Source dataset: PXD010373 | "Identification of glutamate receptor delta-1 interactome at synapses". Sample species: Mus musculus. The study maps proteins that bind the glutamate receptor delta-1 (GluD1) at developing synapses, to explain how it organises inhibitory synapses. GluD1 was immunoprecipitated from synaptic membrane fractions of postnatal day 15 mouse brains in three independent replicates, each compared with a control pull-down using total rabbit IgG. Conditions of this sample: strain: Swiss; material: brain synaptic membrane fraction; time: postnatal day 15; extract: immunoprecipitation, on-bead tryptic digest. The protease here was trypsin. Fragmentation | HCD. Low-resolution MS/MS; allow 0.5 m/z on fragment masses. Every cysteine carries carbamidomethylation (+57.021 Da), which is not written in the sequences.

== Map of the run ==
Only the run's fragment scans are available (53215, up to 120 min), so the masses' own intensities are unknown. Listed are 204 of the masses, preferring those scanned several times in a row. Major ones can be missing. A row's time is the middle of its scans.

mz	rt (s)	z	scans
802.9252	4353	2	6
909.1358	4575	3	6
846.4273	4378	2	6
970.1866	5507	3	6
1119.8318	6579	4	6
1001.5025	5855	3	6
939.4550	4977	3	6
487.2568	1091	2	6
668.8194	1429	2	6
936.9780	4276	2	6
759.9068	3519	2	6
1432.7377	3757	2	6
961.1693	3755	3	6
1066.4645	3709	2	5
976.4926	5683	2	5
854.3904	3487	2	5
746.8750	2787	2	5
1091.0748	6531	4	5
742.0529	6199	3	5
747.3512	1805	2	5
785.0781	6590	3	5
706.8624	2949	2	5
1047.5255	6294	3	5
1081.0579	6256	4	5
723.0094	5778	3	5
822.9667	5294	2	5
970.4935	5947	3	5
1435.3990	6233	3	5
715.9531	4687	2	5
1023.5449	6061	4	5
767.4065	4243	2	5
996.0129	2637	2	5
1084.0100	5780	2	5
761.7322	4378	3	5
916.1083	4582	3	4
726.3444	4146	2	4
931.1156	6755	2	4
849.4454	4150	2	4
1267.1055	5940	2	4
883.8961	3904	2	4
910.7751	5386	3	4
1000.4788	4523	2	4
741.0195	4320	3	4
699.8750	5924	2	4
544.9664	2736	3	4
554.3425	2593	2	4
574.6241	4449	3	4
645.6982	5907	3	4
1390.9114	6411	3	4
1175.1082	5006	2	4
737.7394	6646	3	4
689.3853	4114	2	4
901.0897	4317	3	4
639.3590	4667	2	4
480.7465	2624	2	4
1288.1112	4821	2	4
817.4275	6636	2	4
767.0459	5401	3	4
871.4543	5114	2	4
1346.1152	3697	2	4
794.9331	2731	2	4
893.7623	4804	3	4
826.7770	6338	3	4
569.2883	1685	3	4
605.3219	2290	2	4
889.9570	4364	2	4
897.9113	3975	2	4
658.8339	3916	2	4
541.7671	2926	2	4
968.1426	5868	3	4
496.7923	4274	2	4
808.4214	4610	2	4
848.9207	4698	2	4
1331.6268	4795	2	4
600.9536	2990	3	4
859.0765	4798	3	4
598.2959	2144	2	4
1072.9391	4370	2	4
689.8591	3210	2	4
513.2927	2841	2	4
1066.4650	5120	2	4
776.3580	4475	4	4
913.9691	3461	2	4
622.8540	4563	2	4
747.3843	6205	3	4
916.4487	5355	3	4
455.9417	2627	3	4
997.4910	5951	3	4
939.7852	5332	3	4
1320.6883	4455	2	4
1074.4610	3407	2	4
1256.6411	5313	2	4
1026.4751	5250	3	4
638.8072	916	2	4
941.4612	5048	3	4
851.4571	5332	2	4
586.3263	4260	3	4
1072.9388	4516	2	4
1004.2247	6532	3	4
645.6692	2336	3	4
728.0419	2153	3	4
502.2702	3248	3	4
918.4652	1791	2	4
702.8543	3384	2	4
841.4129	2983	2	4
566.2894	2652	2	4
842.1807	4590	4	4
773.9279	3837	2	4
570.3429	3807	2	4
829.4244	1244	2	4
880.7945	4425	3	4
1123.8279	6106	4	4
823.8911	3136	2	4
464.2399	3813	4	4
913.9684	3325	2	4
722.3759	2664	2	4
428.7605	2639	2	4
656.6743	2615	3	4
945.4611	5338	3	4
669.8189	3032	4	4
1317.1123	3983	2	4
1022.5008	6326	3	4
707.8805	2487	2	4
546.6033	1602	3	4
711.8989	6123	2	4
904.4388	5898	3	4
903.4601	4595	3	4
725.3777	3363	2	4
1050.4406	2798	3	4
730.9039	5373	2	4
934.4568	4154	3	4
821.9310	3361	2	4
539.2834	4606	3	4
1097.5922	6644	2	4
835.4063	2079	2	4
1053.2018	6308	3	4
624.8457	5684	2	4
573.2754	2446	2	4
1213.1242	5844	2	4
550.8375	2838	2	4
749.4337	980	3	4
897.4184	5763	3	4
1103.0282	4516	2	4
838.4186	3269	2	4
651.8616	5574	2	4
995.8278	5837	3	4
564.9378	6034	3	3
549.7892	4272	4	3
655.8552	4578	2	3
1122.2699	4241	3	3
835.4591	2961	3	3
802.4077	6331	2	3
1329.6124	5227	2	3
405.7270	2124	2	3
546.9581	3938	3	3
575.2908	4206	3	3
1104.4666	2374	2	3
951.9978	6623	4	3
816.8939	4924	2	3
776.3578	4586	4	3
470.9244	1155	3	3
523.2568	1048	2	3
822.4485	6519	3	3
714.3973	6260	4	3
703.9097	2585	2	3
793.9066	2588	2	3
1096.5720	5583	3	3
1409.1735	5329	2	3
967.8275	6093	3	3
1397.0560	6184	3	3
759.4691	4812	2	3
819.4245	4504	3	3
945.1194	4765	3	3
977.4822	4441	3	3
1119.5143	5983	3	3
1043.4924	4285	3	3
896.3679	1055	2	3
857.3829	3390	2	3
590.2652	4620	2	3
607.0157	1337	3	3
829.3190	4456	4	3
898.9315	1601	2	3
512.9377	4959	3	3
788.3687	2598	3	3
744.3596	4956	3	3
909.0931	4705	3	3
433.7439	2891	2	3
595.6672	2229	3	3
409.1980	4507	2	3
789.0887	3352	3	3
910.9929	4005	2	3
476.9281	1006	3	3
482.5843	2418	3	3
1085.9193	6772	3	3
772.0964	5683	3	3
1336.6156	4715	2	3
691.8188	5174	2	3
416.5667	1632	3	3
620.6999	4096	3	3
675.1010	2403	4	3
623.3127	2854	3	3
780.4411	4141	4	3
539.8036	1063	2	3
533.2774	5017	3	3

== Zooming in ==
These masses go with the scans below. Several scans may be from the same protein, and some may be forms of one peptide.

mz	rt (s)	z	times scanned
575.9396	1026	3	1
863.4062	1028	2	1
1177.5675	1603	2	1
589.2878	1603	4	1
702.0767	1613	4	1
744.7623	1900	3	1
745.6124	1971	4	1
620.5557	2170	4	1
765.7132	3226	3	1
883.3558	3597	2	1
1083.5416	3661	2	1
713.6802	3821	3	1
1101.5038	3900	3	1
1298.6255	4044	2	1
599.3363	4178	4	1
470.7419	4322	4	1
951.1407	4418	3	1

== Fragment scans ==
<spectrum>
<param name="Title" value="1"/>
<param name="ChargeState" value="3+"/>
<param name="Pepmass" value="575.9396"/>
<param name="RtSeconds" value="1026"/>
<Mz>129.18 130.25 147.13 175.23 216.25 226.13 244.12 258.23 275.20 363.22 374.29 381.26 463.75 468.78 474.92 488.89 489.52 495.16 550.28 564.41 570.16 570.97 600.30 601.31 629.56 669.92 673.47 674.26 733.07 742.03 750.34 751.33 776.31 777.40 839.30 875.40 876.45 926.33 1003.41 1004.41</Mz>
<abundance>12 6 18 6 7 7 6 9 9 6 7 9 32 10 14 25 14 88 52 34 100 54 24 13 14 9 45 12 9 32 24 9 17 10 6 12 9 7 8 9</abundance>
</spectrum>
Fragment assignments:
495.16: y(13)³⁺
673.47: y(12)²⁺
742.03: y(13)²⁺
488.89: b(9)²⁺
750.34: y(6)
776.31: b(14)²⁺
381.26: b(3)
751.33: y(6) 13C
733.07: y(13)-H2O²⁺
216.25: a(2)
226.13: b(2)-H2O
363.22: b(3)-H2O
839.30: b(8)
244.12: b(2)
175.23: y(1)
Call: NEHSTVNGHYQNGIR, confident
From: 2-hydroxyacylsphingosine 1-beta-galactosyltransferase (Ugt8, Q64676)

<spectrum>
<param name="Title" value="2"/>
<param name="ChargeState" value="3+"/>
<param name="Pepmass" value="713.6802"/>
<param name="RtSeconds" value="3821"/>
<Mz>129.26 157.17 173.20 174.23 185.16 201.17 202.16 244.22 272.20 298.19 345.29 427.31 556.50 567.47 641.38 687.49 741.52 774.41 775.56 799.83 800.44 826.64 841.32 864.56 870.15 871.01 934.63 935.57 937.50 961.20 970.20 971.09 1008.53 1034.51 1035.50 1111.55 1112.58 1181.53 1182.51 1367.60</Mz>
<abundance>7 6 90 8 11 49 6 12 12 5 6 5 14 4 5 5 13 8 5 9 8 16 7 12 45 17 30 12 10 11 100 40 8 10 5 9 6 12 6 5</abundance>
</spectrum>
Fragment assignments:
970.20: y(17)²⁺
173.20: a(2)
201.17: b(2)
870.15: y(15)²⁺
934.63: y(16)²⁺
826.64: y(14)²⁺
741.52: y(12)²⁺
272.20: b(3)
1181.53: y(10)
244.22: y(2)
961.20: y(17)-H2O²⁺
1034.51: y(9)
800.44: y(7)-H2O
129.26: y(1)-H2O
345.29: y(3)
1182.51: y(10) 13C
1035.50: y(9) 13C
1367.60: y(11)
Call: SLAESGLNWFSESEEKTPK, confident
From: Neuron navigator 1 (Nav1, Q8CH77)

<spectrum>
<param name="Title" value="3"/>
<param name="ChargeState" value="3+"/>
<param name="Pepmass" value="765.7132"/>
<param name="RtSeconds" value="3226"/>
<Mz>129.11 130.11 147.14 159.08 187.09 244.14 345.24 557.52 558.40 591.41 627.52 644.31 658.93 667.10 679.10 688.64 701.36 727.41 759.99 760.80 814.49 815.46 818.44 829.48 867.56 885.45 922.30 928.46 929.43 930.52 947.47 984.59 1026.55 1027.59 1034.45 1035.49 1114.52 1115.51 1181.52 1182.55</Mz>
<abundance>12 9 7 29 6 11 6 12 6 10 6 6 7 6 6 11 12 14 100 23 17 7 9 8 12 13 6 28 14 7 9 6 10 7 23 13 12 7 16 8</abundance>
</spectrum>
Against scan 2, the neutral mass is about 156.10 Da heavier. Shared peaks include scan 2's y(3), y(9) and y(10).
Fragment assignments:
759.99: precursor-H2O³⁺
159.08: immonium W
928.46: b(9)
1034.45: y(9)
814.49: b(8)
1181.52: y(10)
1035.49: y(9) 13C
129.11: a(1) or y(1)-H2O
1114.52: b(10)
701.36: b(7)
244.14: y(2) or b(2)
591.41: y(10)²⁺
1026.55: y(18)²⁺ or b(18)²⁺
818.44: y(7)
947.47: y(8)
1182.55: y(10) 13C
815.46: b(8) 13C
147.14: y(1)
1115.51: b(10) 13C
644.31: b(6)
345.24: y(3)
Call: RSLAESGLNWFSESEEKTPK, confident
From: Neuron navigator 1 (Nav1, Q8CH77)

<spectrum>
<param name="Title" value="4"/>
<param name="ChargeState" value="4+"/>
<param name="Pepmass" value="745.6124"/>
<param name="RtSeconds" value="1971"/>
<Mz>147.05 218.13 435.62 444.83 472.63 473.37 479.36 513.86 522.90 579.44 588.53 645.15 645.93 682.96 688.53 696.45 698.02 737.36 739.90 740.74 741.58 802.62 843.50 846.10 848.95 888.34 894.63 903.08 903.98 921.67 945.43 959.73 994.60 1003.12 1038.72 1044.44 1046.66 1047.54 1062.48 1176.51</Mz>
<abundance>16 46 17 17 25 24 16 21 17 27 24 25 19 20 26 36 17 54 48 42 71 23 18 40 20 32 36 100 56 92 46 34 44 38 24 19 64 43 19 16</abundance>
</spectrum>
Fragment assignments:
903.08: y(18)²⁺
921.67: b(27)³⁺
1046.66: y(21)²⁺
945.43: b(28)³⁺
218.13: y(2)
846.10: y(17)²⁺
1003.12: y(20)²⁺
959.73: y(19)²⁺
888.34: b(8)
688.53: b(6) or b(13)²⁺
645.15: b(12)²⁺
588.53: b(11)²⁺
802.62: y(16)²⁺
1062.48: b(10)
1044.44: b(10)-H2O
444.83: b(8)²⁺
698.02: y(21)³⁺
147.05: y(1)
Call: RQNSSDSISSLNSITSHSSIGSSKDADAK, fairly confident
From: Neuron navigator 1 (Nav1, Q8CH77)

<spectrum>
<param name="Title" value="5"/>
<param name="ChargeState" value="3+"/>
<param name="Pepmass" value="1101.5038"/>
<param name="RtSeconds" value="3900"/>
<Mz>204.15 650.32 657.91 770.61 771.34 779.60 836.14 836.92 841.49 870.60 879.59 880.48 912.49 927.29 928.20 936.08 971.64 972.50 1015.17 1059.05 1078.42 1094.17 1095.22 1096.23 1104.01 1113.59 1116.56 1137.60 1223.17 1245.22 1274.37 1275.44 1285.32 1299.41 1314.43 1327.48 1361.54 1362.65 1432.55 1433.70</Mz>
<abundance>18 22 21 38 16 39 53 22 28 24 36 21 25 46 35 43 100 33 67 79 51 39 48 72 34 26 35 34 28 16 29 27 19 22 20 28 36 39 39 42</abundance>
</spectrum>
Fragment assignments:
971.64: b(19)²⁺
1015.17: b(20)²⁺
836.14: b(16)²⁺
1078.42: b(10)
936.08: b(18)²⁺
1433.70: y(14) 13C
779.60: b(15)²⁺
1094.17: b(22)²⁺
1432.55: y(14)
879.59: b(17)²⁺
1361.54: y(13)
1116.56: y(10)
1137.60: b(23)²⁺
1274.37: y(12)
841.49: y(7)
1327.48: y(26)²⁺
1275.44: y(12) 13C
870.60: b(17)-H2O²⁺
650.32: b(6)
657.91: b(12)²⁺
1314.43: b(12)
204.15: a(3)
Call: SGSFRDPTDDVHGSVLSLASSASSTYSSAEER, fairly confident
From: Neuron navigator 1 (Nav1, Q8CH77)

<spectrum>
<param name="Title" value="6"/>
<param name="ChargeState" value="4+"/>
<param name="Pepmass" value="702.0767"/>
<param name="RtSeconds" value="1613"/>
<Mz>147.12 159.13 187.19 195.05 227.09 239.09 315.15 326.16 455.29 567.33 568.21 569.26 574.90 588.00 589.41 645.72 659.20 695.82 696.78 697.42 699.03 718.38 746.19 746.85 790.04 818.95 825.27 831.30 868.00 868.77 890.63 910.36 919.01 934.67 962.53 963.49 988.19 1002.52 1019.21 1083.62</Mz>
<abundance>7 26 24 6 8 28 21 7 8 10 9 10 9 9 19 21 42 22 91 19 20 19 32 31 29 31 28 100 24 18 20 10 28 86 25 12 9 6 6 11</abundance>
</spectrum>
Fragment assignments:
831.30: y(26)³⁺
746.19: y(15)²⁺
790.04: y(16)²⁺
919.01: y(20)²⁺
159.13: a(2)
962.53: y(21)²⁺
187.19: b(2)
315.15: b(3)
890.63: y(8) or y(19)²⁺
1083.62: b(11) or y(23)²⁺
567.33: y(11)²⁺
147.12: y(1)
1019.21: y(22)²⁺
Call: SVQPEVELSGGSGSGGDEGADESRGASRK, fairly confident
From: Neuron navigator 1 (Nav1, Q8CH77)

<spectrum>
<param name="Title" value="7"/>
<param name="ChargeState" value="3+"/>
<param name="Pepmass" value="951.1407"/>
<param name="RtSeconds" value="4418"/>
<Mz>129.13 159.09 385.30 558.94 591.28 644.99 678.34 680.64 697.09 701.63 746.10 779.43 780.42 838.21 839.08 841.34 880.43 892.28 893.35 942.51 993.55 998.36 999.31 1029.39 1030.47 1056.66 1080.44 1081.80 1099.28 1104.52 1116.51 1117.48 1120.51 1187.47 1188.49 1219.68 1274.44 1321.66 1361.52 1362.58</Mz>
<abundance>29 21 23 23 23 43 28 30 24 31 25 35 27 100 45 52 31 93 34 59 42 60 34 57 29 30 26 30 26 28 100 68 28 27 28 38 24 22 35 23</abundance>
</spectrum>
Fragment assignments:
1116.51: y(10)
1117.48: y(10) 13C
942.51: y(8)
1029.39: y(9)
841.34: y(7)
1219.68: b(12)
1361.52: y(13)
701.63: b(14)-H2O²⁺
1030.47: y(9) 13C
678.34: y(6)
1104.52: y(22)-NH3²⁺ or y(22)-H2O²⁺
1187.47: y(11)
746.10: b(15)²⁺
1274.44: y(12)
591.28: y(5)
1362.58: y(13) 13C
558.94: y(10)²⁺
Call: GQLTNIVHGSVLSLASSASSTYSSAEER, fairly confident
From: a variant or close relative of Neuron navigator 1 (Nav1, Q8CH77)

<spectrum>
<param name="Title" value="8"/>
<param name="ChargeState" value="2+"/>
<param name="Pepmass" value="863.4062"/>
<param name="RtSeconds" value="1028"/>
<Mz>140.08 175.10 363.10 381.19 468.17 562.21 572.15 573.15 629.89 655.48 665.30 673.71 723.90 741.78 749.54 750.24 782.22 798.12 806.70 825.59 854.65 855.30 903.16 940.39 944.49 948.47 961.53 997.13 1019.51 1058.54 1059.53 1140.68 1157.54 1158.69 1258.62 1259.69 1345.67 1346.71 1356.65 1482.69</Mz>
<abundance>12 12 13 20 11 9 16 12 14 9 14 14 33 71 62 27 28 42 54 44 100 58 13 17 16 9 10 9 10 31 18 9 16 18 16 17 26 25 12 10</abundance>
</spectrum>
Same neutral mass as scan 1, in a different charge state and at about the same time. Recurring here: scan 1's b(3), y(1), y(6) and y(13)²⁺.
Fragment assignments:
854.65: precursor-H2O²⁺
741.78: y(13)²⁺
855.30: precursor-NH3²⁺
806.70: y(14)²⁺
1058.54: y(9)
782.22: b(7)
750.24: y(6)
1345.67: y(12)
1346.71: y(12) 13C
381.19: b(3)
1059.53: y(9) 13C
1157.54: y(10)
1258.62: y(11)
944.49: y(8)
629.89: y(11)²⁺
363.10: b(3)-H2O
175.10: y(1)
468.17: b(4)
1482.69: y(13)
948.47: a(9)
Call: NEHSTVNGHYQNGIR, confident
From: 2-hydroxyacylsphingosine 1-beta-galactosyltransferase (Ugt8, Q64676)

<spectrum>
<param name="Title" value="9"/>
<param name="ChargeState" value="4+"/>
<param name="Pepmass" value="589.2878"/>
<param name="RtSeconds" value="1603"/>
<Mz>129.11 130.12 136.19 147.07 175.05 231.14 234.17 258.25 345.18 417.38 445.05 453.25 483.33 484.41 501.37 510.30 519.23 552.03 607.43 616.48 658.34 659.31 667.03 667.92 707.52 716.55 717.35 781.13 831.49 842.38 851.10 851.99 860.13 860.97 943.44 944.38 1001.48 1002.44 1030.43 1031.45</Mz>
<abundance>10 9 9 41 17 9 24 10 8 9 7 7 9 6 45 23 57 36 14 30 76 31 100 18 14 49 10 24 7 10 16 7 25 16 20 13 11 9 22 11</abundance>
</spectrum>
Fragment assignments:
667.03: y(12)²⁺
519.23: b(6)-H2O
716.55: y(13)²⁺
501.37: y(9)²⁺
147.07: a(2)
552.03: y(10)²⁺
616.48: y(11)²⁺
860.13: y(16)²⁺
781.13: y(14)²⁺
510.30: y(4)
175.05: y(1) or b(2)
851.10: y(16)-H2O²⁺
607.43: y(11)-H2O²⁺
707.52: y(13)-H2O²⁺
1001.48: y(9)
258.25: y(2)-H2O or b(3)-H2O
417.38: y(7)²⁺
1002.44: y(9) 13C
345.18: b(4)-H2O
445.05: y(12)³⁺
831.49: y(15)²⁺
Call: SSTSSSVGTEVTETPAHSVPHTR, confident
From: Neuron navigator 1 (Nav1, Q8CH77)

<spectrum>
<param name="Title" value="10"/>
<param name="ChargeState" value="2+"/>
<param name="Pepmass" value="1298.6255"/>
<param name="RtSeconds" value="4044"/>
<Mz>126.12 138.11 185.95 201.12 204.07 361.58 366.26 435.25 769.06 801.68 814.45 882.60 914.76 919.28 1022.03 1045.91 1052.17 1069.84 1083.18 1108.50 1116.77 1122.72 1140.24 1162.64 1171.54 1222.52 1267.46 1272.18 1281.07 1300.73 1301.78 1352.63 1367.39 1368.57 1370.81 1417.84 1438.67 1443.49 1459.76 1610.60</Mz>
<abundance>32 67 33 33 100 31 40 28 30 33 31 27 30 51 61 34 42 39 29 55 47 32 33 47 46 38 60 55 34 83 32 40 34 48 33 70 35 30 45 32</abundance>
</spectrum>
Fragment assignments:
1108.50: y(10)
1438.67: y(14)
201.12: b(2)
1610.60: y(16)
882.60: b(10)-NH3
Call: TVQTAAANAASTAATSAAQNAFKGNQM, tentative
From: Secretory carrier-associated membrane protein 1 (Scamp1, Q8K021), if the peptide is right

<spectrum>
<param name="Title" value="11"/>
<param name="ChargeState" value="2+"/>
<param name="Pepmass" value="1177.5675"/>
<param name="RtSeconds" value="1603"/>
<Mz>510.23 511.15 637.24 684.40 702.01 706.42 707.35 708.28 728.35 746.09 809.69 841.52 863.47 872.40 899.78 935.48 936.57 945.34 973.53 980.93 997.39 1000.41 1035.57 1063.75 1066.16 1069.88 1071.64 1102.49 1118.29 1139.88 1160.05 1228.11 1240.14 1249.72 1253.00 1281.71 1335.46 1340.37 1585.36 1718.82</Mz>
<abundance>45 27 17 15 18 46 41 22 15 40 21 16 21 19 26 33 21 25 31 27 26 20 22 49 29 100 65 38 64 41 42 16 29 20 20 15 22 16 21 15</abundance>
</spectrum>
Fragment assignments:
510.23: y(4)
1102.49: y(10)
1335.46: b(14)-H2O
1718.82: y(16)
Call: SSTSSSVGTEVTETPAHSVPHTR, tentative
From: Neuron navigator 1 (Nav1, Q8CH77), if the peptide is right

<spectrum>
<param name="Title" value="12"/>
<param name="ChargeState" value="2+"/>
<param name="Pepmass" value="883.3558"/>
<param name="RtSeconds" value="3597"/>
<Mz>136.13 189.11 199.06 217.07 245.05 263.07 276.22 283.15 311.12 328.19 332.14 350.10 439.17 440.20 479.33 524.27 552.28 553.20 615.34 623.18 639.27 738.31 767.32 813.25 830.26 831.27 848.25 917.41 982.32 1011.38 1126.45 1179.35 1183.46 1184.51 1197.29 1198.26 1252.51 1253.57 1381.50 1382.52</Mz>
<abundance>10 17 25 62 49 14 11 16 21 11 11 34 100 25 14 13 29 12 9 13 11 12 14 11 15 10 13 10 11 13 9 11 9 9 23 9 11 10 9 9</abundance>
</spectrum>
Fragment assignments: none made
Call: unassigned

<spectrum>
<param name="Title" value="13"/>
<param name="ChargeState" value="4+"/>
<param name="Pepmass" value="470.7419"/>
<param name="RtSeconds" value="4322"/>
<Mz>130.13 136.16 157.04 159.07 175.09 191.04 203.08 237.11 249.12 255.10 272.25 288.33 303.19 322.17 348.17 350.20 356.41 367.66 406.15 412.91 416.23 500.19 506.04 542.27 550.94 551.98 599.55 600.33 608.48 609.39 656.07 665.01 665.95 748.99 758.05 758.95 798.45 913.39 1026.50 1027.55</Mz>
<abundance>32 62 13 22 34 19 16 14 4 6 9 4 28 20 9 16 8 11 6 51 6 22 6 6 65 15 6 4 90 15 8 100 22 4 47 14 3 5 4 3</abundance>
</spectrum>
Fragment assignments:
665.01: y(11)²⁺
608.48: y(10)²⁺
550.94: y(9)²⁺
136.16: immonium Y
412.91: y(7)²⁺
758.05: y(12)²⁺
175.09: y(1)
303.19: y(3)
159.07: immonium W
203.08: b(2)
157.04: y(1)-H2O
367.66: y(9)³⁺
348.17: b(3)-H2O
656.07: y(11)-H2O²⁺
356.41: y(6)²⁺
406.15: y(10)³⁺
748.99: y(12)-H2O²⁺
Call: TTYWIDYILRHDGAR, confident
From: 2-hydroxyacylsphingosine 1-beta-galactosyltransferase (Ugt8, Q64676)

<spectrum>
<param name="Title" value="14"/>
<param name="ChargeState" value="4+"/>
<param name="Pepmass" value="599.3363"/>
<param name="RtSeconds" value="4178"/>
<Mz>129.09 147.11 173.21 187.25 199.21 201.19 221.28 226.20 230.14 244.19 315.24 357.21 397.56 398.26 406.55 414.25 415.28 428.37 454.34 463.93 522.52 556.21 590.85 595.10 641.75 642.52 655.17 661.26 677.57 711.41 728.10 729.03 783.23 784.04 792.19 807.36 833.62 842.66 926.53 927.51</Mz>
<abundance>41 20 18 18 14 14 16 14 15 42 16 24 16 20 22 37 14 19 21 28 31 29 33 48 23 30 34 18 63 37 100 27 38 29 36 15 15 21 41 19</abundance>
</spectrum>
Fragment assignments:
728.10: y(14)²⁺
677.57: y(13)²⁺
595.10: precursor-H2O⁴⁺
129.09: y(1)-H2O
926.53: y(9)
414.25: b(4)
711.41: b(7)
792.19: y(15)²⁺
463.93: y(9)²⁺
357.21: y(3)
641.75: y(12)²⁺
842.66: y(16)²⁺
147.11: y(1)
927.51: y(9) 13C
428.37: y(4)
661.26: y(19)³⁺
315.24: b(3)
833.62: y(16)-H2O²⁺
415.28: b(4) 13C
Call: ADKVPSLTQTAENIGAELKAPLK, confident
From: Proton-coupled zinc antiporter SLC30A9, mitochondrial (Slc30a9, B2RU82)

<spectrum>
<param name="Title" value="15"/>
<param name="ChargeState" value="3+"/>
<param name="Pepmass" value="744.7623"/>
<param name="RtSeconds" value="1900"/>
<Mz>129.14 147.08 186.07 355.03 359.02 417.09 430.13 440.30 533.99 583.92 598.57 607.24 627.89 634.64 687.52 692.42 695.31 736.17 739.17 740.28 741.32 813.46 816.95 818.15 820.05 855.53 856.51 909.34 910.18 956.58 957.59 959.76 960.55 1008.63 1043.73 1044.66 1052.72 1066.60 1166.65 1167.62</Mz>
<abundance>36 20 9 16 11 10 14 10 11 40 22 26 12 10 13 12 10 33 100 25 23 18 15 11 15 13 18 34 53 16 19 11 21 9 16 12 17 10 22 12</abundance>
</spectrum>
Fragment assignments:
739.17: precursor-H2O³⁺
583.92: y(11)²⁺
129.14: y(1)-H2O
909.34: y(18)²⁺
1166.65: y(11)
147.08: y(1)
1052.72: y(21)²⁺
1043.73: b(21)²⁺ or y(21)-H2O²⁺
355.03: b(7)²⁺
956.58: y(9)
855.53: y(8)
1167.62: y(11) 13C
533.99: b(11)²⁺
1066.60: b(11)
186.07: b(2)
Call: KGKTPPVAVTSPITHTAQSALK, fairly confident
From: Neuron navigator 1 (Nav1, Q8CH77)

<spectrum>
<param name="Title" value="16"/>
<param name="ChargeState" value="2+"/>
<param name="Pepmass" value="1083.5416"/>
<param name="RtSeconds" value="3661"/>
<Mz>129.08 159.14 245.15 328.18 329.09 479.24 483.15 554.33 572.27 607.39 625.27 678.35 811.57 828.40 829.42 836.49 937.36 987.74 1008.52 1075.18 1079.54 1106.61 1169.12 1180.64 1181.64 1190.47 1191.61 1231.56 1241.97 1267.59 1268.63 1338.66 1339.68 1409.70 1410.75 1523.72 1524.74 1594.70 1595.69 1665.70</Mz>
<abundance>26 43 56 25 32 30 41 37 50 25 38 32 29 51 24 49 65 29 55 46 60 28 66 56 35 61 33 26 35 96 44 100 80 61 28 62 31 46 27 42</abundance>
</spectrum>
Fragment assignments:
1338.66: y(14)
1267.59: y(13)
1339.68: y(14) 13C
937.36: y(9)
1523.72: y(16)
1409.70: y(15)
1079.54: y(11)
1180.64: y(12)
1008.52: y(10)
828.40: b(9)
572.27: b(6)
836.49: y(8)
1594.70: y(17)
1268.63: y(13) 13C
1665.70: y(18)
483.15: b(5)-H2O
625.27: b(7)-H2O
554.33: b(6)-H2O
1181.64: y(12) 13C
678.35: y(6)
329.09: b(3)
1524.74: y(16) 13C
479.24: y(4)
811.57: b(9)-NH3
1410.75: y(15) 13C
1595.69: y(17) 13C
129.08: y(1)-H2O
607.39: y(5)
829.42: b(9) 13C
Call: TVQTAAANAASTAATSAAQNAFK, confident
From: Secretory carrier-associated membrane protein 1 (Scamp1, Q8K021)

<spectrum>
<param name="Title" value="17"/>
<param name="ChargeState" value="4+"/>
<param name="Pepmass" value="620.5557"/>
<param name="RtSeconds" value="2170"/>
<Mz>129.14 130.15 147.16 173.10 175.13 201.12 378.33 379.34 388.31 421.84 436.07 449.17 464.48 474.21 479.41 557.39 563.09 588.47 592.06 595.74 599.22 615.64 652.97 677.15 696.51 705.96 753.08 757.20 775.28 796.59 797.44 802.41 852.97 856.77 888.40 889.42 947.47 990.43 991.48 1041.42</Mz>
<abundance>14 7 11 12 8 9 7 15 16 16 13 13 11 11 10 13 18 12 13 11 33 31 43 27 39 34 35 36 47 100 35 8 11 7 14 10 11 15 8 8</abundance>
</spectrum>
Against scan 4, the neutral mass is about 500.23 Da lighter. Recurring here: scan 4's b(8), b(11)²⁺ and y(1). Shifted by that mass, divided by the ion's charge: that scan's y(17)²⁺ to 595.74 (y(12)²⁺ here), y(18)²⁺ to 652.97 (y(13)²⁺ here), y(20)²⁺ to 753.08 (y(15)²⁺ here), y(21)²⁺ to 796.59 (y(16)²⁺ here).
Fragment assignments:
796.59: y(16)²⁺
775.28: b(7)
652.97: y(13)²⁺
753.08: y(15)²⁺
388.31: b(7)²⁺
990.43: y(10)
888.40: b(8)
129.14: a(1) or y(1)-H2O
588.47: b(11)²⁺
147.16: y(1)
852.97: y(17)²⁺
474.21: y(5)-NH3
947.47: a(9)
595.74: y(12)²⁺
802.41: y(8)
1041.42: y(21)²⁺
991.48: y(10) 13C
378.33: y(4)
Call: RQNSSDSISSLNSITSHSSIGSSK, fairly confident
From: Neuron navigator 1 (Nav1, Q8CH77)

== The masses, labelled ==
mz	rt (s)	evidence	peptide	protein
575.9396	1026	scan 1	NEHSTVNGHYQNGIR	Ugt8
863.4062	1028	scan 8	NEHSTVNGHYQNGIR	Ugt8
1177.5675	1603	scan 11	SSTSSSVGTEVTETPAHSVPHTR (uncertain)	Nav1, if the peptide is right
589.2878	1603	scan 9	SSTSSSVGTEVTETPAHSVPHTR	Nav1
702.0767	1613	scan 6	SVQPEVELSGGSGSGGDEGADESRGASRK	Nav1
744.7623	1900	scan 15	KGKTPPVAVTSPITHTAQSALK	Nav1
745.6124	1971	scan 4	RQNSSDSISSLNSITSHSSIGSSKDADAK	Nav1
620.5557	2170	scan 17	RQNSSDSISSLNSITSHSSIGSSK	Nav1
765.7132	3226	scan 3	RSLAESGLNWFSESEEKTPK	Nav1
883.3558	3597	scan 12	not assigned	-
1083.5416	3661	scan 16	TVQTAAANAASTAATSAAQNAFK	Scamp1
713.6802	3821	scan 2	SLAESGLNWFSESEEKTPK	Nav1
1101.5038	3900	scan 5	SGSFRDPTDDVHGSVLSLASSASSTYSSAEER	Nav1
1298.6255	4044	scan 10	TVQTAAANAASTAATSAAQNAFKGNQM (uncertain)	Scamp1, if the peptide is right
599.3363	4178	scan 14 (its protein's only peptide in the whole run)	ADKVPSLTQTAENIGAELKAPLK	Slc30a9 (rests on one peptide)
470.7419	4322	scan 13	TTYWIDYILRHDGAR	Ugt8
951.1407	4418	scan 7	GQLTNIVHGSVLSLASSASSTYSSAEER	a variant or close relative of Nav1

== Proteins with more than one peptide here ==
- Scans 1, 8 and 13: 2 peptides of 2-hydroxyacylsphingosine 1-beta-galactosyltransferase (Ugt8, Q64676). These scans cover residues 444-458 and 510-524 of its 541 residues.
- Scans 2, 3, 4, 5, 6, 7, 9, 15 and 17: 9 peptides of Neuron navigator 1 (Nav1, Q8CH77) or of its close relatives. Scan 11 may belong here too.